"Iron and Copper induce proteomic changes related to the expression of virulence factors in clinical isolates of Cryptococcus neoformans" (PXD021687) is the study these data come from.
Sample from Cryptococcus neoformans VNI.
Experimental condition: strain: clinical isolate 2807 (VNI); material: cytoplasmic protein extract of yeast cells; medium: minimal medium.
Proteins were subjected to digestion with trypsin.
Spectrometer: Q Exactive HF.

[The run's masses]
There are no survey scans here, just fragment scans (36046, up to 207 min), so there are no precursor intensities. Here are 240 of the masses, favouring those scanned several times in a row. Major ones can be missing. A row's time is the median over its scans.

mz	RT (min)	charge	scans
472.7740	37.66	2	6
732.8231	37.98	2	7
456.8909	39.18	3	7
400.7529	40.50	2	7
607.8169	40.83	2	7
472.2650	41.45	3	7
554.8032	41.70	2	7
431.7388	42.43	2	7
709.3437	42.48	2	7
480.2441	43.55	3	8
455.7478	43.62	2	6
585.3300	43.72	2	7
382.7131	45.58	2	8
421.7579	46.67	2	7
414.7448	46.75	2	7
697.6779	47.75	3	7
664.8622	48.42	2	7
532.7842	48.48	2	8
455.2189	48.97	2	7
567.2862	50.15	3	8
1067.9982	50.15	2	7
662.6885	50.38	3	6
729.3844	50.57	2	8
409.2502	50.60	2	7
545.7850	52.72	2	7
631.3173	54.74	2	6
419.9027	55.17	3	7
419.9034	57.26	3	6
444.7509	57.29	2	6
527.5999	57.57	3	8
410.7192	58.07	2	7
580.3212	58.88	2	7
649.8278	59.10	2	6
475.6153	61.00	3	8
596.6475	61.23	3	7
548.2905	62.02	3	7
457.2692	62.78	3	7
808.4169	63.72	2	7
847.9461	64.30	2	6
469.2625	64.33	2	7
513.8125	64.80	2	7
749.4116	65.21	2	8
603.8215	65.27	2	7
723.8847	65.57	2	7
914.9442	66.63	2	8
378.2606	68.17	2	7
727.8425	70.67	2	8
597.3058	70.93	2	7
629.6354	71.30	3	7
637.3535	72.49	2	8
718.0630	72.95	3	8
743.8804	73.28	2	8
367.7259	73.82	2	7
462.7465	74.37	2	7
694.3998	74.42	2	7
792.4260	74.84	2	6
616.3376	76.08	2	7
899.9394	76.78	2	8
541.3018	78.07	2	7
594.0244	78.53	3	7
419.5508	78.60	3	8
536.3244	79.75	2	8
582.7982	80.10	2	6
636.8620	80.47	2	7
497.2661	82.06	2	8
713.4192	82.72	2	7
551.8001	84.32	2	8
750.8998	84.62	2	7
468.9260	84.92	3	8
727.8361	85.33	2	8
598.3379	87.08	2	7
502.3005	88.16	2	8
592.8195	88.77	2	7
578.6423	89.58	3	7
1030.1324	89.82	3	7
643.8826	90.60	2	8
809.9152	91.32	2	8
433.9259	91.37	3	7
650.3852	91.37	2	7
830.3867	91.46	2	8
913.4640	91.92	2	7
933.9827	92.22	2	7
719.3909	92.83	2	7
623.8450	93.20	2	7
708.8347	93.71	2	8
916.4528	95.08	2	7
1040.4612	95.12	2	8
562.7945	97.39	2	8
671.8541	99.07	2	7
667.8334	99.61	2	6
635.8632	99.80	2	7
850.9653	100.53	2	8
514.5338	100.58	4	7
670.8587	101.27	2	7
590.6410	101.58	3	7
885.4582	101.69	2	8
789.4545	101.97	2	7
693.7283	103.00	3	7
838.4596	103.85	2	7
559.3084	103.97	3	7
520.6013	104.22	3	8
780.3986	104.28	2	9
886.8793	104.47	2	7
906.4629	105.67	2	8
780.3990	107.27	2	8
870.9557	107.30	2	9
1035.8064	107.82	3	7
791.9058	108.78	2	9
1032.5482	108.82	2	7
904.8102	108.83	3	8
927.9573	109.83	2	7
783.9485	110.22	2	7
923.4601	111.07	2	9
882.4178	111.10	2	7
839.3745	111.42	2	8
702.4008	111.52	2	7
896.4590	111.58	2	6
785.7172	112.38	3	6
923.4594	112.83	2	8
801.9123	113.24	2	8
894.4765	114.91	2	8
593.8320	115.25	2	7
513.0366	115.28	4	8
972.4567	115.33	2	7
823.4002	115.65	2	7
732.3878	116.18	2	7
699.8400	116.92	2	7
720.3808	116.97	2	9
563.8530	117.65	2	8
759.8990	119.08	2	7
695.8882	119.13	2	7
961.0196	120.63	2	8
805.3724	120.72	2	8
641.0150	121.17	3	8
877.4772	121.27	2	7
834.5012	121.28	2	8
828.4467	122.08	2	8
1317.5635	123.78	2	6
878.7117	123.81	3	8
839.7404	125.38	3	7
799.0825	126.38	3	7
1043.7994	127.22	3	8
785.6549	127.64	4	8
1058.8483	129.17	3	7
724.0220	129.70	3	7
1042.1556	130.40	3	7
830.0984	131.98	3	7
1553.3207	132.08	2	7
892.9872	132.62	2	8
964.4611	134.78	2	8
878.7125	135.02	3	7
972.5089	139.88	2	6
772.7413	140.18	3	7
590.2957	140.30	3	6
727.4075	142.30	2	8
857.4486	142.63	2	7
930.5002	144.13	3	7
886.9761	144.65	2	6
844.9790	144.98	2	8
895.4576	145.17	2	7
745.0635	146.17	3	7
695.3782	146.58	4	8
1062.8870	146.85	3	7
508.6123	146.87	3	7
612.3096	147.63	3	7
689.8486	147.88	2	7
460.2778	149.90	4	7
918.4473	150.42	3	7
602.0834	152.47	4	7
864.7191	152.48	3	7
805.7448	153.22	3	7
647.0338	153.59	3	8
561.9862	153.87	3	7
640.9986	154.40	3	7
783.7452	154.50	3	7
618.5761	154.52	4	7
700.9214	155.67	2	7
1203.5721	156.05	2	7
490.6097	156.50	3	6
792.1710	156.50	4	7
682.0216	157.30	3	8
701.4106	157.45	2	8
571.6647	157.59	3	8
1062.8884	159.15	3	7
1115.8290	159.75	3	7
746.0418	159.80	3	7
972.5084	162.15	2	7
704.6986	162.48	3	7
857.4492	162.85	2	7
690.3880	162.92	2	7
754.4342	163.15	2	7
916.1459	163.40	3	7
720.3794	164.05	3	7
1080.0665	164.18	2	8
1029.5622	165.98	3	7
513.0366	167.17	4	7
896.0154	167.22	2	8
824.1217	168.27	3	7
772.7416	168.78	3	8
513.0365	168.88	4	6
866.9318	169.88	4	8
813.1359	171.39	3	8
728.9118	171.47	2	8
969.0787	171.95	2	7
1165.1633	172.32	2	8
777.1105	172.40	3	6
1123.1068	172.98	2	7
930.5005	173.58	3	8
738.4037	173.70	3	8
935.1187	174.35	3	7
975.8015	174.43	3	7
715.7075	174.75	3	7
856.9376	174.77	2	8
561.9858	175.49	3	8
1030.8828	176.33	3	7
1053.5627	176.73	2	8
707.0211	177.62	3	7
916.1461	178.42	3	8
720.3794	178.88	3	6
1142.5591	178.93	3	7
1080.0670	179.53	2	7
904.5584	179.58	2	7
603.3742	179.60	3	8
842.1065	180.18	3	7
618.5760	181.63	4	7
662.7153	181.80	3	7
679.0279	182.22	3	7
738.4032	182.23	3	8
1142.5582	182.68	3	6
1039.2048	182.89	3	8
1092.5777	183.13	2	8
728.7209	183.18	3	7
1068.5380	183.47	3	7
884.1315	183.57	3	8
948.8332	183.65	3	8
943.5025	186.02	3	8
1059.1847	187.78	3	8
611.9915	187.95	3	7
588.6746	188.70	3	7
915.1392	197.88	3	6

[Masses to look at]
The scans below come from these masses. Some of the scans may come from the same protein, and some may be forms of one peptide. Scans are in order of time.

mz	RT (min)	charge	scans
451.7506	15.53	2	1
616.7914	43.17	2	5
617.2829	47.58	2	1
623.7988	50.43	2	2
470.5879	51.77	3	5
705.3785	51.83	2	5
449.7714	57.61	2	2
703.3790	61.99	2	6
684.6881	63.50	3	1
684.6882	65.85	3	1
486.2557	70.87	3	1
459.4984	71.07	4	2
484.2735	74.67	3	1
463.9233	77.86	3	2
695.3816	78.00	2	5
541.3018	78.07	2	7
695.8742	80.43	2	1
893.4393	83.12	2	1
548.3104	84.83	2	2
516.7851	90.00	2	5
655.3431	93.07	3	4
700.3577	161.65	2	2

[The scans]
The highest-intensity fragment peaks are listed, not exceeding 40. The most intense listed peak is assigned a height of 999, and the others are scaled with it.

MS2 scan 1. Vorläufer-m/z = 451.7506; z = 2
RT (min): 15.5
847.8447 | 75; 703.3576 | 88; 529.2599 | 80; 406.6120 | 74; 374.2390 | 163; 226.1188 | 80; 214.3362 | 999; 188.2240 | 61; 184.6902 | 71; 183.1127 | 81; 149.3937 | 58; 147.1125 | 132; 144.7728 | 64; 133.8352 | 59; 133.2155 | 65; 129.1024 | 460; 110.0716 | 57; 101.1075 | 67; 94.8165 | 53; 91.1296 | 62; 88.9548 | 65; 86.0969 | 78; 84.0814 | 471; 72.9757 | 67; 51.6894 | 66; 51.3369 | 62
Labelled peaks:
- imm(K-NH3), 84.0814
- y1-H2O, 129.1024
- y3, 374.2390
- y1, 147.1125
- y6, 703.3576
- b2-NH3, 183.1127
- b5, 529.2599
- imm(L/I), 86.0969
- a1, 101.1075
Suggested sequence: KADVDLNK
Probability: 90%
Source protein: Small subunit ribosomal protein S18 (CNAG_04883, J9VXH5)

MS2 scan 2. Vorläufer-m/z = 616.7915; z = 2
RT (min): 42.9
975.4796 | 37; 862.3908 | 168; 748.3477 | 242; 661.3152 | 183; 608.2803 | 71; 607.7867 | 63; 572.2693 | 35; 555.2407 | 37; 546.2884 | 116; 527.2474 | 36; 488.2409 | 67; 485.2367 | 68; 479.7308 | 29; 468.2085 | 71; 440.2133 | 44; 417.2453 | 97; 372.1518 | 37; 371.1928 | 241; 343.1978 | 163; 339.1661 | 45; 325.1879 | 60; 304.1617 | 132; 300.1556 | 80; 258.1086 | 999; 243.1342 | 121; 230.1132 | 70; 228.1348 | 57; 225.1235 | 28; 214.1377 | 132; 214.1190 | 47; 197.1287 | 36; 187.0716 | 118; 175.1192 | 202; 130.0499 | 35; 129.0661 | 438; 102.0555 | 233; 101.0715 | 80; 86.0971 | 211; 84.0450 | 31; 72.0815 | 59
Labelled peaks:
- b3, 258.1086
- b2, 129.0661
- y6, 748.3477
- b4, 371.1928
- imm(E), 102.0555
- imm(L/I), 86.0971
- y1, 175.1192
- y5, 661.3152
- y7, 862.3908
- a4, 343.1978
- y2, 304.1617
- EL internal, 243.1342
- GE internal, 187.0716
- y4, 546.2884
- y3, 417.2453
- GEL internal, 300.1556
- a2, 101.0715
- precursor-NH3^2+, 608.2803
- b5-NH3, 468.2085
- a3, 230.1132
- b5, 485.2367
- y8^2+, 488.2409
- precursor-H2O^2+, 607.7867
- LN internal, 228.1348
- b6-NH3, 555.2407
- y8, 975.4796
- b6, 572.2693
- imm(E-H2O), 84.0450
- y8-NH3^2+, 479.7308
- EL-H2O internal, 225.1235
Suggested sequence: AGELNSDELER
Probability: 99%
Source protein: Small subunit ribosomal protein S18 (CNAG_04883, J9VXH5)

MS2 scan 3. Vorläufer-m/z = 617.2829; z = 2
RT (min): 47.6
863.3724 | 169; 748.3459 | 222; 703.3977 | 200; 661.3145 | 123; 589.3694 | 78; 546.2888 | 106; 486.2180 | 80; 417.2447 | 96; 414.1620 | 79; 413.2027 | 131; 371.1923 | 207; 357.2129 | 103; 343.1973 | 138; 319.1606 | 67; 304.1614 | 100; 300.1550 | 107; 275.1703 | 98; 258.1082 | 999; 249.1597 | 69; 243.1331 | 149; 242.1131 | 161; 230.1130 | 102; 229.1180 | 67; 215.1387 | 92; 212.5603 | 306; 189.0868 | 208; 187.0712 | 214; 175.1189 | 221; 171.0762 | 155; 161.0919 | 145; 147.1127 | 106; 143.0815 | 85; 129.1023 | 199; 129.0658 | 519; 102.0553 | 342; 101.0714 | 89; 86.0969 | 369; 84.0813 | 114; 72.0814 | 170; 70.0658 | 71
Compared with scan 2, this peptide measures about 0.98 Da heavier. Recurring here: that scan's b3, b4, y1, y2, y3, y4, y5 and y6. Shifted by that mass: scan 2's b5 to 486.2180, y7 to 863.3724.
Labelled peaks:
- b3, 258.1082
- b2, 129.0658
- imm(L/I), 86.0969
- imm(E), 102.0553
- y6, 748.3459
- y1, 175.1189
- GE internal, 187.0712
- b4, 371.1923
- y7, 863.3724
- EL internal, 243.1331
- a4, 343.1973
- y5, 661.3145
- GEL internal, 300.1550
- y4, 546.2888
- a3, 230.1130
- y2, 304.1614
- y3, 417.2447
- EL-CO internal, 215.1387
- a2, 101.0714
- b5, 486.2180
- LN[+0.9840] internal, 229.1180
Suggested sequence: AGELN[+0.9840]SDELER
Probability: 99%
Source protein: Small subunit ribosomal protein S18 (CNAG_04883, J9VXH5)

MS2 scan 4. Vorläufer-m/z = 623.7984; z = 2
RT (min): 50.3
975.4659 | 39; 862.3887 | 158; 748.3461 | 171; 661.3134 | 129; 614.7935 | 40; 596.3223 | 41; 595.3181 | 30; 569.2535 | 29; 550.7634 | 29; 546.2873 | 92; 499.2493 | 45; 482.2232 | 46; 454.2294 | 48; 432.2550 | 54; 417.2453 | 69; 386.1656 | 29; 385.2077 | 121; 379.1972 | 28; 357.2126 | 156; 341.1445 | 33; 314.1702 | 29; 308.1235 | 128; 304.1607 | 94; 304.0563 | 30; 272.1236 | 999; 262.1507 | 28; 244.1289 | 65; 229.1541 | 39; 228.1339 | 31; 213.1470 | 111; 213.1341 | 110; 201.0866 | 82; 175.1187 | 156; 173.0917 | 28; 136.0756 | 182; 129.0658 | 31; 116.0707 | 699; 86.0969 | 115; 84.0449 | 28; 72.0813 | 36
Compared with scan 2, the neutral mass is about 14.01 Da heavier. Shared peaks include scan 2's y1, y2, y3, y4, y5, y6, y7 and y8. Moved by the same mass: that scan's b3 to 272.1236, b4 to 385.2077, b5 to 499.2493.
Labelled peaks:
- b3, 272.1236
- y6, 748.3461
- y7, 862.3887
- y1, 175.1187
- a4, 357.2126
- y5, 661.3134
- b4, 385.2077
- imm(L/I), 86.0969
- y2, 304.1607
- y4, 546.2873
- GE[+14.0157] internal, 201.0866
- y3, 417.2453
- a3, 244.1289
- b5-NH3, 482.2232
- b5, 499.2493
- precursor-H2O^2+, 614.7935
- y8, 975.4659
- b2, 129.0658
- LN internal, 228.1339
- b6-NH3, 569.2535
- GE[+14.0157]L internal, 314.1702
- y9-H2O^2+, 550.7634
- GE[+14.0157]-CO internal, 173.0917
- imm(E-H2O), 84.0449
Suggested sequence: AGE[+14.0157]LNSDELER
Probability: 90%
Source protein: Small subunit ribosomal protein S18 (CNAG_04883, J9VXH5)

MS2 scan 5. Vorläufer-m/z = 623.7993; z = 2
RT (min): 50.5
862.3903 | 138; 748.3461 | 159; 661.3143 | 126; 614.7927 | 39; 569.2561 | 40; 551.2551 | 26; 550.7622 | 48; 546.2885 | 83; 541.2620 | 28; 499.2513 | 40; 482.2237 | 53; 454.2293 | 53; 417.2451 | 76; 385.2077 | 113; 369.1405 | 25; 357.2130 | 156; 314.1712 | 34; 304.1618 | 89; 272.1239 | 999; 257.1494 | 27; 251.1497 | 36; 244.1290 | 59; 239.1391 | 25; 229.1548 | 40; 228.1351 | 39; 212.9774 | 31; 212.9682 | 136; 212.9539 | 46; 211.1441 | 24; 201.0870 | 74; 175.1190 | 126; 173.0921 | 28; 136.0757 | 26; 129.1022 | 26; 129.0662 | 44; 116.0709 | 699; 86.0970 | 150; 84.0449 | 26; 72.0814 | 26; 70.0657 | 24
Same precursor as scan 4 and at about the same time. Shared peaks include that scan's b5, y1, y2, y3, y4, y5, y6 and y7.
Labelled peaks:
- b3, 272.1239
- y6, 748.3461
- a4, 357.2130
- imm(L/I), 86.0970
- y7, 862.3903
- y5, 661.3143
- y1, 175.1190
- b4, 385.2077
- y2, 304.1618
- y4, 546.2885
- y3, 417.2451
- GE[+14.0157] internal, 201.0870
- a3, 244.1290
- b5-NH3, 482.2237
- y9-H2O^2+, 550.7622
- b2, 129.0662
- E[+14.0157]L-CO internal, 229.1548
- b6-NH3, 569.2561
- b5, 499.2513
- precursor-H2O^2+, 614.7927
- LN internal, 228.1351
- GE[+14.0157]L internal, 314.1712
- GE[+14.0157]-CO internal, 173.0921
- E[+14.0157]L internal, 257.1494
- imm(E-H2O), 84.0449
- y9-NH3^2+, 551.2551
- E[+14.0157]L-H2O internal, 239.1391
Suggested sequence: AGE[+14.0157]LNSDELER
Probability: 90%
Source protein: Small subunit ribosomal protein S18 (CNAG_04883, J9VXH5)

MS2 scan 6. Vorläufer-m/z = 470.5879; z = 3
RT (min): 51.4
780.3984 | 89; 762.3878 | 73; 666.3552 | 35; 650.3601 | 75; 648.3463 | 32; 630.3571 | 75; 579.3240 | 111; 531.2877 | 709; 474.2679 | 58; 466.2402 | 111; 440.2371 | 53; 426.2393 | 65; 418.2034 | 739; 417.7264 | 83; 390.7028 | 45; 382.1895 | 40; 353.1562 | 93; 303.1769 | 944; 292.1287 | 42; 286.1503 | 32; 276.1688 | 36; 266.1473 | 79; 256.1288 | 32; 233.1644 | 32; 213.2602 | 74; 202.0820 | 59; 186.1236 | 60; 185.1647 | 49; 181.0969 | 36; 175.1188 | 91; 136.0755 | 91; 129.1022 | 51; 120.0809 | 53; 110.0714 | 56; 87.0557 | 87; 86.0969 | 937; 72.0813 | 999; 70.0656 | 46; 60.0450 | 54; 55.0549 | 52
Labelled peaks:
- imm(V), 72.0813
- y2, 303.1769
- imm(L/I), 86.0969
- y3, 418.2034
- y4, 531.2877
- b4, 466.2402
- b5, 579.3240
- b3, 353.1562
- y1, 175.1188
- b7, 780.3984
- imm(N), 87.0557
- y4^2+, 266.1473
- y5, 630.3571
- b7-H2O, 762.3878
- SN internal, 202.0820
- imm(H), 110.0714
- a1, 60.0450
- b8^2+, 440.2371
- b7^2+, 390.7028
- b7-NH3^2+, 382.1895
- b6, 666.3552
- b6-H2O, 648.3463
- y2-NH3, 286.1503
Suggested sequence: SQHILSNVIDQR
Probability: 99%
Source protein: Small subunit ribosomal protein S18 (CNAG_04883, J9VXH5)

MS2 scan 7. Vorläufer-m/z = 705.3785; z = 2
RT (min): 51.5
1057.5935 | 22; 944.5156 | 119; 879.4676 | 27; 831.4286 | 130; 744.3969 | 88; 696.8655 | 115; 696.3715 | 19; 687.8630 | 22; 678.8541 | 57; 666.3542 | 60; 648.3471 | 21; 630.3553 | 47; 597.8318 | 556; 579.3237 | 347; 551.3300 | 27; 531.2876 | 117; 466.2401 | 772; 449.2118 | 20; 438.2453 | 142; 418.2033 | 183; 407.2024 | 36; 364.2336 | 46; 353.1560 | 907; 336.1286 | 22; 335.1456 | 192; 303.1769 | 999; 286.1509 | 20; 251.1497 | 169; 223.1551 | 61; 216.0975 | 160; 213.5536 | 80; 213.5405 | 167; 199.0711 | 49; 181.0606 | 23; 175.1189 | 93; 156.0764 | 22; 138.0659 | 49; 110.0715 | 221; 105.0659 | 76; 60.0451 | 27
The same neutral mass as scan 6, at another charge and at about the same time. The peaks in common include that scan's b4, b5, b6, y1, y2, y3, y4 and y5.
Labelled peaks:
- y2, 303.1769
- b3, 353.1560
- b4, 466.2401
- y10^2+, 597.8318
- b5, 579.3237
- imm(H), 110.0715
- b3-H2O, 335.1456
- y3, 418.2033
- HI internal, 251.1497
- b2, 216.0975
- a4, 438.2453
- y7, 831.4286
- y8, 944.5156
- y4, 531.2876
- precursor-NH3^2+, 696.8655
- y1, 175.1189
- y6, 744.3969
- HI-CO internal, 223.1551
- b6, 666.3542
- b2-NH3, 199.0711
- y5, 630.3553
- HIL internal, 364.2336
- a1, 60.0451
- b8, 879.4676
- a5, 551.3300
- y9, 1057.5935
- b3-NH3, 336.1286
- b6-H2O, 648.3471
- y2-NH3, 286.1509
- b4-NH3, 449.2118
- precursor-H2O^2+, 696.3715
Suggested sequence: SQHILSNVIDQR
Probability: 99%
Source protein: Small subunit ribosomal protein S18 (CNAG_04883, J9VXH5)

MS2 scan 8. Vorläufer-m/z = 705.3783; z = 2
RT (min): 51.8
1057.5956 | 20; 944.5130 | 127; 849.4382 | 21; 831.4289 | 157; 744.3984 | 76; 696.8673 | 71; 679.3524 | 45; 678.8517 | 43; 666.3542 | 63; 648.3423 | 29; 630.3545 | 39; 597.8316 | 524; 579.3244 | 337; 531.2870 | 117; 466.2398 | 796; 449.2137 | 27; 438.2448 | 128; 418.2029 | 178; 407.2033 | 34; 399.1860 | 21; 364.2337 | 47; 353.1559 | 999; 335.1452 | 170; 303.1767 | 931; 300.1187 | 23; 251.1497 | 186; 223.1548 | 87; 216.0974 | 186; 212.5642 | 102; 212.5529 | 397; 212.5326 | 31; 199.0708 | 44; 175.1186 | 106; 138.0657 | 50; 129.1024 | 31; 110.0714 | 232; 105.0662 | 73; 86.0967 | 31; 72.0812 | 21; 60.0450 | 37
Same neutral mass as scan 6, in a different charge state and at about the same time. The peaks in common include scan 6's b4, b5, b6, y1, y2, y3, y4 and y5.
Labelled peaks:
- b3, 353.1559
- y2, 303.1767
- b4, 466.2398
- y10^2+, 597.8316
- b5, 579.3244
- imm(H), 110.0714
- HI internal, 251.1497
- b2, 216.0974
- y3, 418.2029
- b3-H2O, 335.1452
- y7, 831.4289
- a4, 438.2448
- y8, 944.5130
- y4, 531.2870
- y1, 175.1186
- HI-CO internal, 223.1548
- y6, 744.3984
- precursor-NH3^2+, 696.8673
- b6, 666.3542
- HIL internal, 364.2337
- b2-NH3, 199.0708
- y5, 630.3545
- a1, 60.0450
- imm(L/I), 86.0967
- b6-H2O, 648.3423
- b4-NH3, 449.2137
- imm(V), 72.0812
- y9, 1057.5956
Suggested sequence: SQHILSNVIDQR
Probability: 99%
Source protein: Small subunit ribosomal protein S18 (CNAG_04883, J9VXH5)

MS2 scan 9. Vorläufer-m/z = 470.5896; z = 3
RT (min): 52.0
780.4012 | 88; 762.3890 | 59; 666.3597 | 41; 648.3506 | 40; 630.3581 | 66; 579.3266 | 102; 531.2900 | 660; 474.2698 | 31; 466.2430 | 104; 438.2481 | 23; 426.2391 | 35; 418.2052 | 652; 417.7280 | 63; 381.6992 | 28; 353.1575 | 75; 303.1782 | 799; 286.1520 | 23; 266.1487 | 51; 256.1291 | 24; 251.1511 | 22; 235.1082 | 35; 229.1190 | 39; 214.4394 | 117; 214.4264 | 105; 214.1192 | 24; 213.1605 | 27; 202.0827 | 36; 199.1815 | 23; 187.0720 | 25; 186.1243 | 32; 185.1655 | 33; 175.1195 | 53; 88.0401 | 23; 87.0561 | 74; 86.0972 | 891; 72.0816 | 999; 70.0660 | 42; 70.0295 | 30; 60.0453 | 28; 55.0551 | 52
Same neutral mass as scan 7, at another charge. Shared peaks include that scan's b4, b5, b6, y1, y2, y3, y4 and y5.
Labelled peaks:
- imm(V), 72.0816
- imm(L/I), 86.0972
- y2, 303.1782
- y4, 531.2900
- y3, 418.2052
- b4, 466.2430
- b5, 579.3266
- b7, 780.4012
- b3, 353.1575
- imm(N), 87.0561
- y5, 630.3581
- b7-H2O, 762.3890
- y1, 175.1195
- y4^2+, 266.1487
- b6, 666.3597
- b6-H2O, 648.3506
- ID internal, 229.1190
- SN internal, 202.0827
- VI-CO internal, 185.1655
- NV-CO internal, 186.1243
- b7-H2O^2+, 381.6992
- a1, 60.0453
- VI internal, 213.1605
- NV internal, 214.1192
- a4, 438.2481
- y2-NH3, 286.1520
- imm(D), 88.0401
- HI internal, 251.1511
Suggested sequence: SQHILSNVIDQR
Probability: 99%
Source protein: Small subunit ribosomal protein S18 (CNAG_04883, J9VXH5)

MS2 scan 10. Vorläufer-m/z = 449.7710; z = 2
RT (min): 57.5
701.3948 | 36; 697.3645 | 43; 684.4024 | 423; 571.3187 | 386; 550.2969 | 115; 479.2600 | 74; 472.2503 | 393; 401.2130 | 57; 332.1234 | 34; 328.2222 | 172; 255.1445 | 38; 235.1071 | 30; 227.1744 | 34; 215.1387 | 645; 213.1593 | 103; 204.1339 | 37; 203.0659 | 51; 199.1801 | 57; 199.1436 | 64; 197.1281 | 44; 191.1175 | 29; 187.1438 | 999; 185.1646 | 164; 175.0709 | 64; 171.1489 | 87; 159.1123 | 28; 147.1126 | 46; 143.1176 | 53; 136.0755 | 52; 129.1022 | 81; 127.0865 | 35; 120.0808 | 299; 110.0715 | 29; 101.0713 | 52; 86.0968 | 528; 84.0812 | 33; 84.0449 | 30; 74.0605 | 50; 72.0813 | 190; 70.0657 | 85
Labelled peaks:
- a2, 187.1438
- b2, 215.1387
- imm(L/I), 86.0968
- y6, 684.4024
- y5, 571.3187
- b3, 328.2222
- imm(P), 70.0657
- LI-CO internal, 199.1801
- a1, 74.0605
- b2-H2O, 197.1281
- y2-NH3, 255.1445
- LI internal, 227.1744
Suggested sequence: TLITTPPR
Probability: 90%
Source protein: NADH-ubiquinone oxidoreductase subunit 8 (CNAG_05041, J9VLI2)

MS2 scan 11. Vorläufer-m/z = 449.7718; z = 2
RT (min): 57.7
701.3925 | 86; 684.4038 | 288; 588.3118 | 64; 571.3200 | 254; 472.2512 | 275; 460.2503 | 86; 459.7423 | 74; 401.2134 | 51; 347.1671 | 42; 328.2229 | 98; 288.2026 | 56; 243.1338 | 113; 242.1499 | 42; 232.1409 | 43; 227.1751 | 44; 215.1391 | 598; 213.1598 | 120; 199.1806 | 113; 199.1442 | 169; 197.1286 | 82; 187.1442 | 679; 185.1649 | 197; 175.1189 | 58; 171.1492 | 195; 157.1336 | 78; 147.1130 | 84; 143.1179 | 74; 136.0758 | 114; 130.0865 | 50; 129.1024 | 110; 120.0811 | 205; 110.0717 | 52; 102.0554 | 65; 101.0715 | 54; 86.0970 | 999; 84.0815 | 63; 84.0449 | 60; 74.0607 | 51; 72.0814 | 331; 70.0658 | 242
The same precursor as scan 10 and at about the same time. Recurring here: that scan's b2, b3, y5 and y6.
Labelled peaks:
- imm(L/I), 86.0970
- a2, 187.1442
- b2, 215.1391
- y6, 684.4038
- y5, 571.3200
- imm(P), 70.0658
- LI-CO internal, 199.1806
- b3, 328.2229
- b2-H2O, 197.1286
- y1, 175.1189
- a1, 74.0607
- LI internal, 227.1751
Suggested sequence: TLITTPPR
Probability: 90%
Source protein: NADH-ubiquinone oxidoreductase subunit 8 (CNAG_05041, J9VLI2)

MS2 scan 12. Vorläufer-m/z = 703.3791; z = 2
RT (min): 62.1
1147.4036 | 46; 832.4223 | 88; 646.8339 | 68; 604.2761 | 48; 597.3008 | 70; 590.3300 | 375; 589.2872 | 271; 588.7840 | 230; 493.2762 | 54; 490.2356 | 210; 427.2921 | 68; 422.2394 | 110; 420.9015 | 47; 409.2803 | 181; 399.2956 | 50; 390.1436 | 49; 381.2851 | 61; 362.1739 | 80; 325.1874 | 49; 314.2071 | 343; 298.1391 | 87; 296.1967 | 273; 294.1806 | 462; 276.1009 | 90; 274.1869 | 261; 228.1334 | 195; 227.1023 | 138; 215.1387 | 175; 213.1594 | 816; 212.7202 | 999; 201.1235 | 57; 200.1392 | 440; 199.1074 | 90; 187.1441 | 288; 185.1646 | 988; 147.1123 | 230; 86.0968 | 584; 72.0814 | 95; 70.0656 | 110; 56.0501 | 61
Labelled peaks:
- a2, 185.1646
- b2, 213.1594
- imm(L/I), 86.0968
- y2, 294.1806
- y5, 590.3300
- b3, 314.2071
- TI-CO internal, 187.1441
- b3-H2O, 296.1967
- y10-NH3^2+ iso1, 589.2872
- y1, 147.1123
- y10-NH3^2+, 588.7840
- y8^2+, 490.2356
- b4-H2O, 409.2803
- TI internal, 215.1387
- y3, 422.2394
- imm(P), 70.0656
- imm(V), 72.0814
- M[+15.9949]Q internal, 276.1009
- y7, 832.4223
- TIM[+15.9949] internal, 362.1739
- y10^2+, 597.3008
- y11^2+, 646.8339
- b4, 427.2921
- VT internal, 201.1235
- y4, 493.2762
- a4, 399.2956
- M[+15.9949]QN internal, 390.1436
Suggested sequence: IVTIM[+15.9949]QNPAQFK
Probability: 99%
Source protein: Small subunit ribosomal protein S18 (CNAG_04883, J9VXH5)

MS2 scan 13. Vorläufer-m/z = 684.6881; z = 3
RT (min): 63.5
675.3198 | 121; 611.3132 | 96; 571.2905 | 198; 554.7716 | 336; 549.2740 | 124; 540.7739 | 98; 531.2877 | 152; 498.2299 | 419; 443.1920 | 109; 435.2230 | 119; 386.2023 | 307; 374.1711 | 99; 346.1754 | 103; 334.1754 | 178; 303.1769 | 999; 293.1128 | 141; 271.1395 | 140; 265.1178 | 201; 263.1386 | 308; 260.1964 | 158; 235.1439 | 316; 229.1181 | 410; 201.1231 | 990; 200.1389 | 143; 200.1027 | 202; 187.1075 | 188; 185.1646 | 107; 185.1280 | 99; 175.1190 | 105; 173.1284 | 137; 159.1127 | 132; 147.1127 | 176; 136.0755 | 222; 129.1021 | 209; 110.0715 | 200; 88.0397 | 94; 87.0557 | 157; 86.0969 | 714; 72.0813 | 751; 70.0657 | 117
Against scan 9, this peptide measures about 642.30 Da heavier. Recurring here: scan 9's y1, y2 and y4.
Labelled peaks:
- y2, 303.1769
- a2, 201.1231
- imm(V), 72.0813
- imm(L/I), 86.0969
- b9^2+, 498.2299
- b2, 229.1181
- b10^2+, 554.7716
- imm(H), 110.0715
- imm(N), 87.0557
- y4, 531.2877
- y1, 175.1190
- b11^2+, 611.3132
- a1, 88.0397
Suggested sequence: DINDGKSQHILSNVIDQR
Probability: 90%
Source protein: Small subunit ribosomal protein S18 (CNAG_04883, J9VXH5)

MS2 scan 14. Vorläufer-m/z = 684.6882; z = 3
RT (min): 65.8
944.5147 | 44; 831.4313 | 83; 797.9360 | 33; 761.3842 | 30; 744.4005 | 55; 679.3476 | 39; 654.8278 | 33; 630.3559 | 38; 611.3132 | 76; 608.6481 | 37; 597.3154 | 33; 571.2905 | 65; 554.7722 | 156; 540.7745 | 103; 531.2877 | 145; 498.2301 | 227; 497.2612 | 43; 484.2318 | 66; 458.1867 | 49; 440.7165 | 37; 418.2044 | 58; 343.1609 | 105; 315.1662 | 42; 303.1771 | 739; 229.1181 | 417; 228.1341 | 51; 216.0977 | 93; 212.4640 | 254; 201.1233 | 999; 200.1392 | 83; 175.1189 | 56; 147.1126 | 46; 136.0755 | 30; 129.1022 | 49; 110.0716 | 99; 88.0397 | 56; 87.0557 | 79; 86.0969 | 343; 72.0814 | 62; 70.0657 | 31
The same precursor as scan 13, but 2 min later. Recurring here: scan 13's b2, b9^2+, b10^2+, b11^2+, y1, y2 and y4.
Labelled peaks:
- a2, 201.1233
- y2, 303.1771
- b2, 229.1181
- imm(L/I), 86.0969
- b9^2+, 498.2301
- b10^2+, 554.7722
- y4, 531.2877
- b3, 343.1609
- imm(H), 110.0716
- SQ internal, 216.0977
- IN-CO internal, 200.1392
- y7, 831.4313
- imm(N), 87.0557
- b11^2+, 611.3132
- imm(V), 72.0814
- y3, 418.2044
- y1, 175.1189
- a1, 88.0397
- y6, 744.4005
- IN internal, 228.1341
- b4, 458.1867
- y8, 944.5147
- a3, 315.1662
- y5, 630.3559
- y16^3+, 608.6481
- y14^2+, 797.9360
- b12^2+, 654.8278
- b14^2+, 761.3842
Suggested sequence: DINDGKSQHILSNVIDQR
Probability: 99%
Source protein: Small subunit ribosomal protein S18 (CNAG_04883, J9VXH5)

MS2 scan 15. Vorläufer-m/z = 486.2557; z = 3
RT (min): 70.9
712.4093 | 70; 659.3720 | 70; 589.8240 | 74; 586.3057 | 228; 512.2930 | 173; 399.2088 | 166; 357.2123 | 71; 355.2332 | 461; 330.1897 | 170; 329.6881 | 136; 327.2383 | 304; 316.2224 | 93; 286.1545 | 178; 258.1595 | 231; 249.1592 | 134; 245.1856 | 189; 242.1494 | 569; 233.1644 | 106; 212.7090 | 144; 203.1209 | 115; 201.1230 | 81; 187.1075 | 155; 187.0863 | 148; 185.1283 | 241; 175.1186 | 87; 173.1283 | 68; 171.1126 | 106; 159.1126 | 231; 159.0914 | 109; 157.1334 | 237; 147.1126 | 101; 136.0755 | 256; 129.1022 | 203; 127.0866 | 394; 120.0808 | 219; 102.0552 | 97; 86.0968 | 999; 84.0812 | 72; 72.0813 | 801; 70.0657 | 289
Labelled peaks:
- imm(L/I), 86.0968
- imm(V), 72.0813
- a2, 258.1595
- y11^2+, 586.3057
- b2, 286.1545
- y4, 512.2930
- y3, 399.2088
- imm(W), 159.0914
- y1, 175.1186
- y6, 712.4093
Suggested sequence: VWSVDSASIISHR
Probability: 90%
Source protein: Nuclear mRNA splicing protein (CNAG_00073, J9VKI6)

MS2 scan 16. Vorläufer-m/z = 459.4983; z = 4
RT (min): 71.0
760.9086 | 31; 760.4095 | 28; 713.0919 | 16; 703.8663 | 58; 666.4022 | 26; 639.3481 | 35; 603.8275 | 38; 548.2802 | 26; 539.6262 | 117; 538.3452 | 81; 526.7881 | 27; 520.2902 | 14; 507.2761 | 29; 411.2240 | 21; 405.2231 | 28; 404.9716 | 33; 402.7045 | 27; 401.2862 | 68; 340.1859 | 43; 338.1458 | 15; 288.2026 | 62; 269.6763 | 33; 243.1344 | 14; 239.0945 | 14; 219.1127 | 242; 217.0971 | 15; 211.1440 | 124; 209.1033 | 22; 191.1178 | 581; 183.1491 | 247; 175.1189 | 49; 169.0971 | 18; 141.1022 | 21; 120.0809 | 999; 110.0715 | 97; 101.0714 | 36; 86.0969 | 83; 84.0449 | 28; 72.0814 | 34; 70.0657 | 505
Labelled peaks:
- imm(F), 120.0809
- a2, 191.1178
- imm(P), 70.0657
- PL-CO internal, 183.1491
- b2, 219.1127
- PL internal, 211.1440
- y13^3+, 539.6262
- imm(H), 110.0715
- imm(L/I), 86.0969
- y4, 538.3452
- y3, 401.2862
- y2, 288.2026
- y11^2+, 703.8663
- y1, 175.1189
- PLE internal, 340.1859
- y9^2+, 603.8275
- imm(Q), 101.0714
- y10^2+, 639.3481
- y13^4+, 404.9716
- y4^2+, 269.6763
- y12^2+ iso1, 760.9086
- y12^3+, 507.2761
- y13^4+ iso1, 405.2231
- imm(E-H2O), 84.0449
- y12^2+, 760.4095
- y8-NH3^2+, 526.7881
- PLEAH internal, 548.2802
- y5, 666.4022
- AH internal, 209.1033
- APLE internal, 411.2240
- AP-CO internal, 141.1022
- AP internal, 169.0971
- EAH internal, 338.1458
- LE internal, 243.1344
Suggested sequence: FAPLEAHQQFQHILR
Probability: 99%
Source protein: Small subunit ribosomal protein S18 (CNAG_04883, J9VXH5)

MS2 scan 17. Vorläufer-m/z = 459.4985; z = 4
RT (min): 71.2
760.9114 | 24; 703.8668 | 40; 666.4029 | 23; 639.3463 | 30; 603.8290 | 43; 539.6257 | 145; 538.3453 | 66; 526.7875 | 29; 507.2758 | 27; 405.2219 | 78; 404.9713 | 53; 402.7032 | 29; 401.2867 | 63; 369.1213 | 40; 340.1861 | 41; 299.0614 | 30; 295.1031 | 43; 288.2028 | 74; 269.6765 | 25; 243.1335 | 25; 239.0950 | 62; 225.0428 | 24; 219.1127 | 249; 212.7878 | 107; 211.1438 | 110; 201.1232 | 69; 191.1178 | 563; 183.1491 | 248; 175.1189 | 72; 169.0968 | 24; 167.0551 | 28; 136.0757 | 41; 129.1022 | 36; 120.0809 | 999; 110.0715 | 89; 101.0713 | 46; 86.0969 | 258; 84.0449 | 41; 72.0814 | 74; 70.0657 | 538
Same precursor as scan 16 and at about the same time. Recurring here: that scan's y4^2+, y5, y9^2+, y10^2+, y11^2+, y12^3+, y13^3+ and y13^4+.
Labelled peaks:
- imm(F), 120.0809
- a2, 191.1178
- imm(P), 70.0657
- imm(L/I), 86.0969
- b2, 219.1127
- PL-CO internal, 183.1491
- y13^3+, 539.6257
- PL internal, 211.1438
- imm(H), 110.0715
- y13^4+ iso1, 405.2219
- y2, 288.2028
- y1, 175.1189
- y4, 538.3453
- y3, 401.2867
- y13^4+, 404.9713
- imm(Q), 101.0713
- y9^2+, 603.8290
- PLE internal, 340.1861
- imm(E-H2O), 84.0449
- y11^2+, 703.8668
- y10^2+, 639.3463
- y8-NH3^2+, 526.7875
- y12^3+, 507.2758
- y4^2+, 269.6765
- LE internal, 243.1335
- AP internal, 169.0968
- y5, 666.4029
Suggested sequence: FAPLEAHQQFQHILR
Probability: 99%
Source protein: Small subunit ribosomal protein S18 (CNAG_04883, J9VXH5)

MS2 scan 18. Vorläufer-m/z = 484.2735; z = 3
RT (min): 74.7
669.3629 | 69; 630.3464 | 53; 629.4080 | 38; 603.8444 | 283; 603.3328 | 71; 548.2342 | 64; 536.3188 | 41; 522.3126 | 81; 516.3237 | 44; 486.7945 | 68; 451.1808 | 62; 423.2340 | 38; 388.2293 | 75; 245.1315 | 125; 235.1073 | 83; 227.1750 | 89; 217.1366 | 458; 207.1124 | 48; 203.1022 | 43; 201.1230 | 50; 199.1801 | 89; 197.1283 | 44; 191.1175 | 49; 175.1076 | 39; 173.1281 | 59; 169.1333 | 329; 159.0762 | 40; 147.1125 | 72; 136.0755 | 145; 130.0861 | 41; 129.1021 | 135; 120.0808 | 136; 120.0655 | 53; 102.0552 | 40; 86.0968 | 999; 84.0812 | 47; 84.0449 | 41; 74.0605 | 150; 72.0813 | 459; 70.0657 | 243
Labelled peaks:
- imm(L/I), 86.0968
- imm(V), 72.0813
- a2, 217.1366
- y11^2+, 603.8444
- imm(T), 74.0605
- imm(Y), 136.0755
- b2, 245.1315
- YA internal, 235.1073
- y10^2+, 522.3126
- y4, 388.2293
- y12^2+, 669.3629
- y9^2+, 486.7945
- YA-CO internal, 207.1124
- imm(K-NH3), 84.0812
- y5, 516.3237
- imm(E-H2O), 84.0449
- imm(E), 102.0552
- y6, 629.4080
Suggested sequence: IMYALTEIKGVGR
Probability: 99%
Source protein: Small subunit ribosomal protein S18 (CNAG_04883, J9VXH5)

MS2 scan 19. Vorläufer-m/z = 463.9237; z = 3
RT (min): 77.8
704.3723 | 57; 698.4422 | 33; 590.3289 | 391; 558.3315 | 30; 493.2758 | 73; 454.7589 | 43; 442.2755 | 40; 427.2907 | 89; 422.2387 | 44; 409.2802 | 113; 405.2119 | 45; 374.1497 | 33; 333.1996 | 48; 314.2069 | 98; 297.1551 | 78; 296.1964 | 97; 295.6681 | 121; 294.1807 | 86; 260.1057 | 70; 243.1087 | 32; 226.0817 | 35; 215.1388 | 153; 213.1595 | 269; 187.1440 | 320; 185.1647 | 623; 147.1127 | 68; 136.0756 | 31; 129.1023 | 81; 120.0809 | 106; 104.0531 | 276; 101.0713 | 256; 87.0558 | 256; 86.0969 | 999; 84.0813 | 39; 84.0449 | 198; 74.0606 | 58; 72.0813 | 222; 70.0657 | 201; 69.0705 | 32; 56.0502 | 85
Against scan 12, the neutral mass is about 15.99 Da lighter. Shared peaks include scan 12's b2, b3, b4, y1, y2, y3, y4 and y5.
Labelled peaks:
- imm(L/I), 86.0969
- a2, 185.1647
- y5, 590.3289
- TI-CO internal, 187.1440
- imm(M), 104.0531
- b2, 213.1595
- imm(Q), 101.0713
- imm(N), 87.0558
- imm(V), 72.0813
- imm(P), 70.0657
- imm(Q-NH3), 84.0449
- TI internal, 215.1388
- y5^2+, 295.6681
- b4-H2O, 409.2802
- imm(F), 120.0809
- b3, 314.2069
- b3-H2O, 296.1964
- b4, 427.2907
- y2, 294.1807
- y1-H2O, 129.1023
- PAQ internal, 297.1551
- y4, 493.2758
- MQ internal, 260.1057
- y1, 147.1127
- y1^2+, 74.0606
- y6, 704.3723
- y3-NH3, 405.2119
- y3, 422.2387
- imm(K-NH3), 84.0813
- MQN internal, 374.1497
- QN internal, 243.1087
- b5, 558.3315
Suggested sequence: IVTIMQNPAQFK
Probability: 99%
Source protein: Small subunit ribosomal protein S18 (CNAG_04883, J9VXH5)

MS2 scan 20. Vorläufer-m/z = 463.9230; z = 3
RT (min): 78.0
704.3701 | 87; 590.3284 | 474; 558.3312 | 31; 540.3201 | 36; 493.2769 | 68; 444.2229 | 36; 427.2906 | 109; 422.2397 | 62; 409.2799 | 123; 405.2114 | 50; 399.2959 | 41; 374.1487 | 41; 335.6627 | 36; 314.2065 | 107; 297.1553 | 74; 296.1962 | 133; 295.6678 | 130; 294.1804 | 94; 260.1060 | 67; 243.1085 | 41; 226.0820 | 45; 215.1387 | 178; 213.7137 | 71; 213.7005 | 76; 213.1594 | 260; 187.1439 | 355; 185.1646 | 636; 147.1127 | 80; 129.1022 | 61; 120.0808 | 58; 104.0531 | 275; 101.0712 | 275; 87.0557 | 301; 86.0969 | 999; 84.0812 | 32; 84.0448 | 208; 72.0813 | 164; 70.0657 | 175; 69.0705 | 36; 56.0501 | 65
The same precursor as scan 19 and at about the same time. Recurring here: that scan's b5, y1, y2, y3, y4, y5, y5^2+ and y6.
Labelled peaks:
- imm(L/I), 86.0969
- a2, 185.1646
- y5, 590.3284
- TI-CO internal, 187.1439
- imm(N), 87.0557
- imm(Q), 101.0712
- imm(M), 104.0531
- b2, 213.1594
- imm(Q-NH3), 84.0448
- TI internal, 215.1387
- imm(P), 70.0657
- imm(V), 72.0813
- b3-H2O, 296.1962
- y5^2+, 295.6678
- b4-H2O, 409.2799
- b4, 427.2906
- b3, 314.2065
- y2, 294.1804
- y6, 704.3701
- y1, 147.1127
- PAQ internal, 297.1553
- y4, 493.2769
- MQ internal, 260.1060
- y3, 422.2397
- y1-H2O, 129.1022
- imm(F), 120.0808
- y3-NH3, 405.2114
- QN internal, 243.1085
- MQN internal, 374.1487
- a4, 399.2959
- b5-H2O, 540.3201
- PAQF internal, 444.2229
- imm(K-NH3), 84.0812
- b5, 558.3312
Suggested sequence: IVTIMQNPAQFK
Probability: 99%
Source protein: Small subunit ribosomal protein S18 (CNAG_04883, J9VXH5)

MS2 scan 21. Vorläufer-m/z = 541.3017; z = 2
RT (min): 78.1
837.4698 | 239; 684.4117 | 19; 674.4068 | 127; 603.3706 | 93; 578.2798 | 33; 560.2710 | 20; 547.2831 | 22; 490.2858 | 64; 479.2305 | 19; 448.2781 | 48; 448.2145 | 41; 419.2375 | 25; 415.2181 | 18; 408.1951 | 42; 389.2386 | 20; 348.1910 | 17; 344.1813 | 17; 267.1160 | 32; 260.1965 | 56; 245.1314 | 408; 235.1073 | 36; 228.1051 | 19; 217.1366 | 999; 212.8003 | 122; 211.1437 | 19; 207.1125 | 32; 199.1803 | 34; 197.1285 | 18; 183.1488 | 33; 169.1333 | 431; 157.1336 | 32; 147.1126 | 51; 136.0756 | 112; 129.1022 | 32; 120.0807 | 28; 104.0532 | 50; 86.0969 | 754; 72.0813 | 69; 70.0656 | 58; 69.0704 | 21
Against scan 18, this peptide measures about 369.21 Da lighter. Shared peaks include that scan's b2. Shifted by that mass, divided by the ion's charge: scan 18's y5 to 147.1126 (y1 here), y6 to 260.1965 (y2 here), y11^2+ to 419.2375 (y7^2+ here).
Labelled peaks:
- a2, 217.1366
- imm(L/I), 86.0969
- b2, 245.1314
- y7, 837.4698
- y6, 674.4068
- imm(Y), 136.0756
- y5, 603.3706
- y4, 490.2858
- y2, 260.1965
- y1, 147.1126
- imm(M), 104.0532
- b3, 408.1951
- YA internal, 235.1073
- YA-CO internal, 207.1125
- y1-H2O, 129.1022
- y7^2+, 419.2375
- y3, 389.2386
- b4, 479.2305
- ALTE internal, 415.2181
- YAL internal, 348.1910
- LTE internal, 344.1813
Suggested sequence: IMYALTEIK
Probability: 99%
Source protein: Small subunit ribosomal protein S18 (CNAG_04883, J9VXH5)

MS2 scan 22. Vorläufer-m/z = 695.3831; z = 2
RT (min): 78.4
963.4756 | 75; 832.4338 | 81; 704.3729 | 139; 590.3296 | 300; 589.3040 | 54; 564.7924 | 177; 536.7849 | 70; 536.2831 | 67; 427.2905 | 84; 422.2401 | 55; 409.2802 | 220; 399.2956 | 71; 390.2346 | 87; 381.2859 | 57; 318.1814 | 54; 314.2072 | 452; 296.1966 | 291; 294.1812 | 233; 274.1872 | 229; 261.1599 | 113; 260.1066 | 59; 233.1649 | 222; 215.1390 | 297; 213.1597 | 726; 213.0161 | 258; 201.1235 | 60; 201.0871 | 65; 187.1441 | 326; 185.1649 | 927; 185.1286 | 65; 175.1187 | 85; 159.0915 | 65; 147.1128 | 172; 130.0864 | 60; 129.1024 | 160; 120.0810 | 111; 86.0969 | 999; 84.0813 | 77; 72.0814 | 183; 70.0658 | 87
Same neutral mass as scan 19, at another charge. Recurring here: that scan's b2, b3, b4, y1, y2, y3, y5 and y6.
Labelled peaks:
- imm(L/I), 86.0969
- a2, 185.1649
- b2, 213.1597
- b3, 314.2072
- TI-CO internal, 187.1441
- y5, 590.3296
- TI internal, 215.1390
- b3-H2O, 296.1966
- y2, 294.1812
- b4-H2O, 409.2802
- imm(V), 72.0814
- y1, 147.1128
- y1-H2O, 129.1024
- y6, 704.3729
- imm(F), 120.0810
- imm(P), 70.0658
- b4, 427.2905
- y7, 832.4338
- imm(K-NH3), 84.0813
- y8, 963.4756
- a4, 399.2956
- y1-NH3, 130.0864
- VT internal, 201.1235
- MQ internal, 260.1066
- y3, 422.2401
- y10^2+, 589.3040
Suggested sequence: IVTIMQNPAQFK
Probability: 99%
Source protein: Small subunit ribosomal protein S18 (CNAG_04883, J9VXH5)

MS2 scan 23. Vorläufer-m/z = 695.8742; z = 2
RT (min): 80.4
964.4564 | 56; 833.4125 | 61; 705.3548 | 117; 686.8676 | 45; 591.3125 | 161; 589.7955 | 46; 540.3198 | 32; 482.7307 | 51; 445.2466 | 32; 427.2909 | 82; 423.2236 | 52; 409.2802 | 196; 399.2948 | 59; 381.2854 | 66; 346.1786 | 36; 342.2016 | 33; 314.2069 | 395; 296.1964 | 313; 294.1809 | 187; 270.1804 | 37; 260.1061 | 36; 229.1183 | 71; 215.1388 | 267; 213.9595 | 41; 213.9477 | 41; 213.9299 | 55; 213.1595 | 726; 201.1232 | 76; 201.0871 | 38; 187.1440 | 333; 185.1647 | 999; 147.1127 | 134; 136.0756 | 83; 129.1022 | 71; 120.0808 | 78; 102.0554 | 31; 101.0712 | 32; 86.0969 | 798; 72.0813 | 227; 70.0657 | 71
Relative to scan 22, the neutral mass is about 0.98 Da heavier. Recurring here: scan 22's b2, b3, b4, y1 and y2. Moved by the same mass: that scan's y3 to 423.2236, y5 to 591.3125, y6 to 705.3548, y7 to 833.4125, y8 to 964.4564.
Labelled peaks:
- a2, 185.1647
- imm(L/I), 86.0969
- b2, 213.1595
- b3, 314.2069
- TI-CO internal, 187.1440
- b3-H2O, 296.1964
- TI internal, 215.1388
- imm(V), 72.0813
- b4-H2O, 409.2802
- y2, 294.1809
- y5, 591.3125
- y1, 147.1127
- y6, 705.3548
- b4, 427.2909
- imm(F), 120.0808
- VT internal, 201.1232
- imm(P), 70.0657
- y1-H2O, 129.1022
- y7, 833.4125
- a4, 399.2948
- y8, 964.4564
- y3, 423.2236
- y8^2+, 482.7307
- y10^2+, 589.7955
- precursor-H2O^2+, 686.8676
- AQ[+0.9840] internal, 201.0871
- MQ internal, 260.1061
- TIM internal, 346.1786
- imm(Q), 101.0712
- b5-H2O, 540.3198
- VTIM internal, 445.2466
Suggested sequence: IVTIMQNPAQ[+0.9840]FK
Probability: 99%
Source protein: Small subunit ribosomal protein S18 (CNAG_04883, J9VXH5)

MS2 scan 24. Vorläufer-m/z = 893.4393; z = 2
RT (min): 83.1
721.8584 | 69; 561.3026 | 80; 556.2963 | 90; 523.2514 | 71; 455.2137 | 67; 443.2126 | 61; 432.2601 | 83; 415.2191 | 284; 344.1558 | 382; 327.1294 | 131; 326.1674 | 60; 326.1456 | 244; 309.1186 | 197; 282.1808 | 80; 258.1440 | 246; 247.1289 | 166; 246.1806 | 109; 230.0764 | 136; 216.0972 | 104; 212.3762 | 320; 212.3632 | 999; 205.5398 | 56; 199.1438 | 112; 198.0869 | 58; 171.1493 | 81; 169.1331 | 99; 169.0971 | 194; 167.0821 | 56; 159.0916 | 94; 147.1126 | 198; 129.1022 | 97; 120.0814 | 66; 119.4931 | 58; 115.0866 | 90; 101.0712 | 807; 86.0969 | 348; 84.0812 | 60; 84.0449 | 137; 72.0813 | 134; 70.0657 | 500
Labelled peaks:
- a1, 101.0712
- imm(P), 70.0657
- b3, 344.1558
- imm(L/I), 86.0969
- b3-H2O, 326.1456
- y1, 147.1126
- imm(E-H2O), 84.0449
- imm(V), 72.0813
- b3-NH3, 327.1294
- y2, 246.1806
- b2, 216.0972
- y1-H2O, 129.1022
- imm(W), 159.0916
- y3, 432.2601
- y4, 561.3026
- b5-NH3, 523.2514
- y12^2+, 721.8584
- PVEE internal, 455.2137
- imm(K-NH3), 84.0812
- b2-H2O, 198.0869
Suggested sequence: QSQPVEEGQLEEWVK
Probability: 90%
Source protein: pyridoxal 5'-phosphate synthase (CNAG_05440, J9VX84)

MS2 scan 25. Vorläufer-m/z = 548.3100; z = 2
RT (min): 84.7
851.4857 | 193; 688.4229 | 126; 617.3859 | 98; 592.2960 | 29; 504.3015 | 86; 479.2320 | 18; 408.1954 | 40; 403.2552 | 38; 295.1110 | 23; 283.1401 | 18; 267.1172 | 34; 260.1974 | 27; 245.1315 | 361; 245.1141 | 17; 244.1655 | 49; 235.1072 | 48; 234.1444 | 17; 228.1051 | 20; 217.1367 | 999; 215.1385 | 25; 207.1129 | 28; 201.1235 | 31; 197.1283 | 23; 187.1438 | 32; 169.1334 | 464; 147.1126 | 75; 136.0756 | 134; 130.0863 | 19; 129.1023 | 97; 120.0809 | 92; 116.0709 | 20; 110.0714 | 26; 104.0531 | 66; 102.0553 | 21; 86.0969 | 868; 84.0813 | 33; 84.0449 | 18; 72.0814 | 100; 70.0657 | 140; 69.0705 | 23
Relative to scan 21, this peptide measures about 14.02 Da heavier. Shared peaks include that scan's b2, b3, b4, y1 and y2. Shifted by that mass: that scan's y3 to 403.2552, y4 to 504.3015, y5 to 617.3859, y6 to 688.4229, y7 to 851.4857.
Labelled peaks:
- a2, 217.1367
- imm(L/I), 86.0969
- b2, 245.1315
- y7, 851.4857
- imm(Y), 136.0756
- y6, 688.4229
- y5, 617.3859
- y1-H2O, 129.1023
- y4, 504.3015
- y1, 147.1126
- imm(M), 104.0531
- YA internal, 235.1072
- b3, 408.1954
- y3, 403.2552
- MY-CO internal, 267.1172
- imm(K-NH3), 84.0813
- LT-CO internal, 187.1438
- YA-CO internal, 207.1129
- y2, 260.1974
- LT internal, 215.1385
- MY internal, 295.1110
- LT-H2O internal, 197.1283
- y1-NH3, 130.0863
- b4, 479.2320
- TE[+14.0157] internal, 245.1141
Suggested sequence: IMYALTE[+14.0157]IK
Probability: 90%
Source protein: Small subunit ribosomal protein S18 (CNAG_04883, J9VXH5)

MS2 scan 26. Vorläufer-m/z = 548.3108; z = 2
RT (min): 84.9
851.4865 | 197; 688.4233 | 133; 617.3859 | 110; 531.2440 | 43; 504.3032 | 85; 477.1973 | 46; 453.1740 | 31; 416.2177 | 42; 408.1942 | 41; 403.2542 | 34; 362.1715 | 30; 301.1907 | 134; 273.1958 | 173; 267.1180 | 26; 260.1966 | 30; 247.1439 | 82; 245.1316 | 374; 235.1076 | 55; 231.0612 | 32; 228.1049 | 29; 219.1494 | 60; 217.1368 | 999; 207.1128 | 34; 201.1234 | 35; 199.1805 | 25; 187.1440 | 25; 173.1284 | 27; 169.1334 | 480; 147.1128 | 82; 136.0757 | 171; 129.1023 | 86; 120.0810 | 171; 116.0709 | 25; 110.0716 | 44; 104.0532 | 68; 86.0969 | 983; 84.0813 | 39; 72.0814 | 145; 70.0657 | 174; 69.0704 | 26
The same precursor as scan 25 and at about the same time. Shared peaks include that scan's b3, y1, y2, y3, y4, y5, y6 and y7.
Labelled peaks:
- a2, 217.1368
- imm(L/I), 86.0969
- b2, 245.1316
- y7, 851.4865
- imm(Y), 136.0757
- y6, 688.4233
- y5, 617.3859
- y1-H2O, 129.1023
- y4, 504.3032
- y1, 147.1128
- imm(M), 104.0532
- YA internal, 235.1076
- b3, 408.1942
- imm(K-NH3), 84.0813
- y3, 403.2542
- YA-CO internal, 207.1128
- y2, 260.1966
Suggested sequence: IMYALTE[+14.0157]IK
Probability: 90%
Source protein: Small subunit ribosomal protein S18 (CNAG_04883, J9VXH5)

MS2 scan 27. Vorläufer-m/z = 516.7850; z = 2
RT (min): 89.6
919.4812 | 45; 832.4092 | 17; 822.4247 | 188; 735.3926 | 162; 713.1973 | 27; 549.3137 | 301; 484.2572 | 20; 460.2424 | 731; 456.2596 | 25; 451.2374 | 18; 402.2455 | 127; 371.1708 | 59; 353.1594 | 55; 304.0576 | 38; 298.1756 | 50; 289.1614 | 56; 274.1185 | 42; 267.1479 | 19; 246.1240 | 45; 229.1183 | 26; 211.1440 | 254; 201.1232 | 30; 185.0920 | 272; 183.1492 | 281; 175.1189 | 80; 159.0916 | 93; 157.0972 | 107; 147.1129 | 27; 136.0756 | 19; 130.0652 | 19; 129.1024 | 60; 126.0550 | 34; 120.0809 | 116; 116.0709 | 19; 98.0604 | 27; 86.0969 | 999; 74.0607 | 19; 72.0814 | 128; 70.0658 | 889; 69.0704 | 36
Labelled peaks:
- imm(L/I), 86.0969
- imm(P), 70.0658
- y7^2+, 460.2424
- y4, 549.3137
- a2, 183.1492
- PS internal, 185.0920
- b2, 211.1440
- y6, 822.4247
- y5, 735.3926
- y3, 402.2455
- imm(F), 120.0809
- PS-CO internal, 157.0972
- imm(W), 159.0916
- y1, 175.1189
- PSW internal, 371.1708
- y2, 289.1614
- PSW-H2O internal, 353.1594
- b3, 298.1756
- y7, 919.4812
- SW-CO internal, 246.1240
- SW internal, 274.1185
- a4, 456.2596
- b4, 484.2572
- y7-H2O^2+, 451.2374
Suggested sequence: IPSWFLNR
Probability: 99%
Source protein: Small subunit ribosomal protein S18 (CNAG_04883, J9VXH5)

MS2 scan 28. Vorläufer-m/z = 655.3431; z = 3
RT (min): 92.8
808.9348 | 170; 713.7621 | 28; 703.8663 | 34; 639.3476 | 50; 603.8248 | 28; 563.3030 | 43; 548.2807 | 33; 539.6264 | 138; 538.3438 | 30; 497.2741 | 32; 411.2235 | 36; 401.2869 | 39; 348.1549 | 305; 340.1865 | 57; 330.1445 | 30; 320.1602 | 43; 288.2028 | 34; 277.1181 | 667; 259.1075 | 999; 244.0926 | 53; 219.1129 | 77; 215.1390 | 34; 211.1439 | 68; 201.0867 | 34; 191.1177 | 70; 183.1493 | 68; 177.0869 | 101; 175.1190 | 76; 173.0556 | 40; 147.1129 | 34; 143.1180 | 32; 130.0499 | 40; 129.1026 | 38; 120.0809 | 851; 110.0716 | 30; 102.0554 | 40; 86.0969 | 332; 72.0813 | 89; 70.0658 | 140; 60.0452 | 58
Against scan 17, the neutral mass is about 129.04 Da heavier. Shared peaks include scan 17's y1, y2, y3, y4, y9^2+, y10^2+, y11^2+ and y13^3+. Shifted by that mass: that scan's b2 to 348.1549 (b3 here).
Labelled peaks:
- b2-H2O, 259.1075
- imm(F), 120.0809
- b2, 277.1181
- imm(L/I), 86.0969
- b3, 348.1549
- y13^2+, 808.9348
- imm(P), 70.0658
- y13^3+, 539.6264
- FA internal, 219.1129
- y1, 175.1190
- FA-CO internal, 191.1177
- PL-CO internal, 183.1493
- PL internal, 211.1439
- imm(S), 60.0452
- PLE internal, 340.1865
- y10^2+, 639.3476
- y14^3+, 563.3030
- a3, 320.1602
- a1, 102.0554
- b1, 130.0499
- y3, 401.2869
- APLE internal, 411.2235
- y11^2+, 703.8663
- y2, 288.2028
- EA internal, 201.0867
- PLEAH internal, 548.2807
- y4, 538.3438
- imm(H), 110.0716
- b3-H2O, 330.1445
- y9^2+, 603.8248
Suggested sequence: [+42.0106]-SFAPLEAHQQFQHILR
Probability: 99%
Source protein: Small subunit ribosomal protein S18 (CNAG_04883, J9VXH5)

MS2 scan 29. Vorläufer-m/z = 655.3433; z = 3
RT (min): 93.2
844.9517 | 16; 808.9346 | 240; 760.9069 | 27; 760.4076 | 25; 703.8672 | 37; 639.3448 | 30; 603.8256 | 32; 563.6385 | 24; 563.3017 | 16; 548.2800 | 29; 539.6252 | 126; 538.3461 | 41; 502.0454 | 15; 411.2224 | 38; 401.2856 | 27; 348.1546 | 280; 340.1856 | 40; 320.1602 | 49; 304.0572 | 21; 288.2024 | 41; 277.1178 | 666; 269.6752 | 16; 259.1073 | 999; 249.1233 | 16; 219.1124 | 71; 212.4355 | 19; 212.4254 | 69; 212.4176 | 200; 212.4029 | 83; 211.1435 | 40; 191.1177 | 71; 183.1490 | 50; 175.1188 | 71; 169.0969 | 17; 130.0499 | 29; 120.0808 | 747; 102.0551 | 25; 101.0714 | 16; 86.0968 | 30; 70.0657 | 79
Same precursor as scan 28 and at about the same time. Recurring here: scan 28's y3, y4, y9^2+, y10^2+, y11^2+, y13^2+, y13^3+ and y14^3+.
Labelled peaks:
- b2-H2O, 259.1073
- imm(F), 120.0808
- b2, 277.1178
- b3, 348.1546
- y13^2+, 808.9346
- y13^3+, 539.6252
- imm(P), 70.0657
- y1, 175.1188
- FA internal, 219.1124
- FA-CO internal, 191.1177
- PL-CO internal, 183.1490
- a3, 320.1602
- y2, 288.2024
- y4, 538.3461
- PLE internal, 340.1856
- PL internal, 211.1435
- APLE internal, 411.2224
- y11^2+, 703.8672
- y9^2+, 603.8256
- imm(L/I), 86.0968
- y10^2+, 639.3448
- PLEAH internal, 548.2800
- b1, 130.0499
- y3, 401.2856
- y12^2+ iso1, 760.9069
- a1, 102.0551
- y12^2+, 760.4076
- y14^3+ iso1, 563.6385
- AP internal, 169.0969
- y14^3+, 563.3017
- a2, 249.1233
- y4^2+, 269.6752
- imm(Q), 101.0714
Suggested sequence: [+42.0106]-SFAPLEAHQQFQHILR
Probability: 99%
Source protein: Small subunit ribosomal protein S18 (CNAG_04883, J9VXH5)

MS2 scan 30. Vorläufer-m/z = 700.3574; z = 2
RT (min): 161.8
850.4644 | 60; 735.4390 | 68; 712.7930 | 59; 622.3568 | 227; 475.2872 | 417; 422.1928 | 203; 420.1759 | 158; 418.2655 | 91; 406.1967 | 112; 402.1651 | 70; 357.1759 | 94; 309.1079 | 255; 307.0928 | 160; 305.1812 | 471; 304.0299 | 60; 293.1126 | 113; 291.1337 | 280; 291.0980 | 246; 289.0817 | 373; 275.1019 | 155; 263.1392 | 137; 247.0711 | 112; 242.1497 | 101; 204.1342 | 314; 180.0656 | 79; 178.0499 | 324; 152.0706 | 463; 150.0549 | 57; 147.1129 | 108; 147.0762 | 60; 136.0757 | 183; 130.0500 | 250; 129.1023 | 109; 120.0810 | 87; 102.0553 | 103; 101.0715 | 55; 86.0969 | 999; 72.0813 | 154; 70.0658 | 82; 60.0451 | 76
Labelled peaks: nothing assigned
Suggested sequence: unassigned

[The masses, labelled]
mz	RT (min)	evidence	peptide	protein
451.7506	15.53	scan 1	KADVDLNK	Small subunit ribosomal protein S18 (J9VXH5)
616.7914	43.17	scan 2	AGELNSDELER	Small subunit ribosomal protein S18 (J9VXH5)
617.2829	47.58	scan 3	AGELN[+0.9840]SDELER	Small subunit ribosomal protein S18 (J9VXH5)
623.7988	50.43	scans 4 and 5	AGE[+14.0157]LNSDELER	Small subunit ribosomal protein S18 (J9VXH5)
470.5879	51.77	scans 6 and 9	SQHILSNVIDQR	Small subunit ribosomal protein S18 (J9VXH5)
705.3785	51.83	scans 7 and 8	SQHILSNVIDQR	Small subunit ribosomal protein S18 (J9VXH5)
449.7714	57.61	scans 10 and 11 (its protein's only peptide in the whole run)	TLITTPPR	NADH-ubiquinone oxidoreductase subunit 8 (J9VLI2) (rests on one peptide)
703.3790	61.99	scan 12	IVTIM[+15.9949]QNPAQFK	Small subunit ribosomal protein S18 (J9VXH5)
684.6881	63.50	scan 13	DINDGKSQHILSNVIDQR	Small subunit ribosomal protein S18 (J9VXH5)
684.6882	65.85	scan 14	DINDGKSQHILSNVIDQR	Small subunit ribosomal protein S18 (J9VXH5)
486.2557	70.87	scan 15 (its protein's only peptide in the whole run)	VWSVDSASIISHR	Nuclear mRNA splicing protein (J9VKI6) (rests on one peptide)
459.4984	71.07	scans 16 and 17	FAPLEAHQQFQHILR	Small subunit ribosomal protein S18 (J9VXH5)
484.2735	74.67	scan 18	IMYALTEIKGVGR	Small subunit ribosomal protein S18 (J9VXH5)
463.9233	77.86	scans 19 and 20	IVTIMQNPAQFK	Small subunit ribosomal protein S18 (J9VXH5)
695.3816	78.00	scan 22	IVTIMQNPAQFK	Small subunit ribosomal protein S18 (J9VXH5)
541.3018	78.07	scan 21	IMYALTEIK	Small subunit ribosomal protein S18 (J9VXH5)
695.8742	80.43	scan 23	IVTIMQNPAQ[+0.9840]FK	Small subunit ribosomal protein S18 (J9VXH5)
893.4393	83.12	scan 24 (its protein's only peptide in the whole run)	QSQPVEEGQLEEWVK	pyridoxal 5'-phosphate synthase (J9VX84) (rests on one peptide)
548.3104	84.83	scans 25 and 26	IMYALTE[+14.0157]IK	Small subunit ribosomal protein S18 (J9VXH5)
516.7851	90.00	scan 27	IPSWFLNR	Small subunit ribosomal protein S18 (J9VXH5)
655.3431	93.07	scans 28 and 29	[+42.0106]-SFAPLEAHQQFQHILR	Small subunit ribosomal protein S18 (J9VXH5)
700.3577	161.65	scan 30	unknown	-

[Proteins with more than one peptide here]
- Scans 1, 2, 3, 4, 5, 6, 7, 8, 9, 12, 13, 14, 16, 17, 18, 19, 20, 21, 22, 23, 25, 26, 27, 28 and 29: 10 peptides of Small subunit ribosomal protein S18 (CNAG_04883, J9VXH5). These scans cover residues 2-17, 29-41, 50-57, 59-89 and 92-109 of its 155 residues.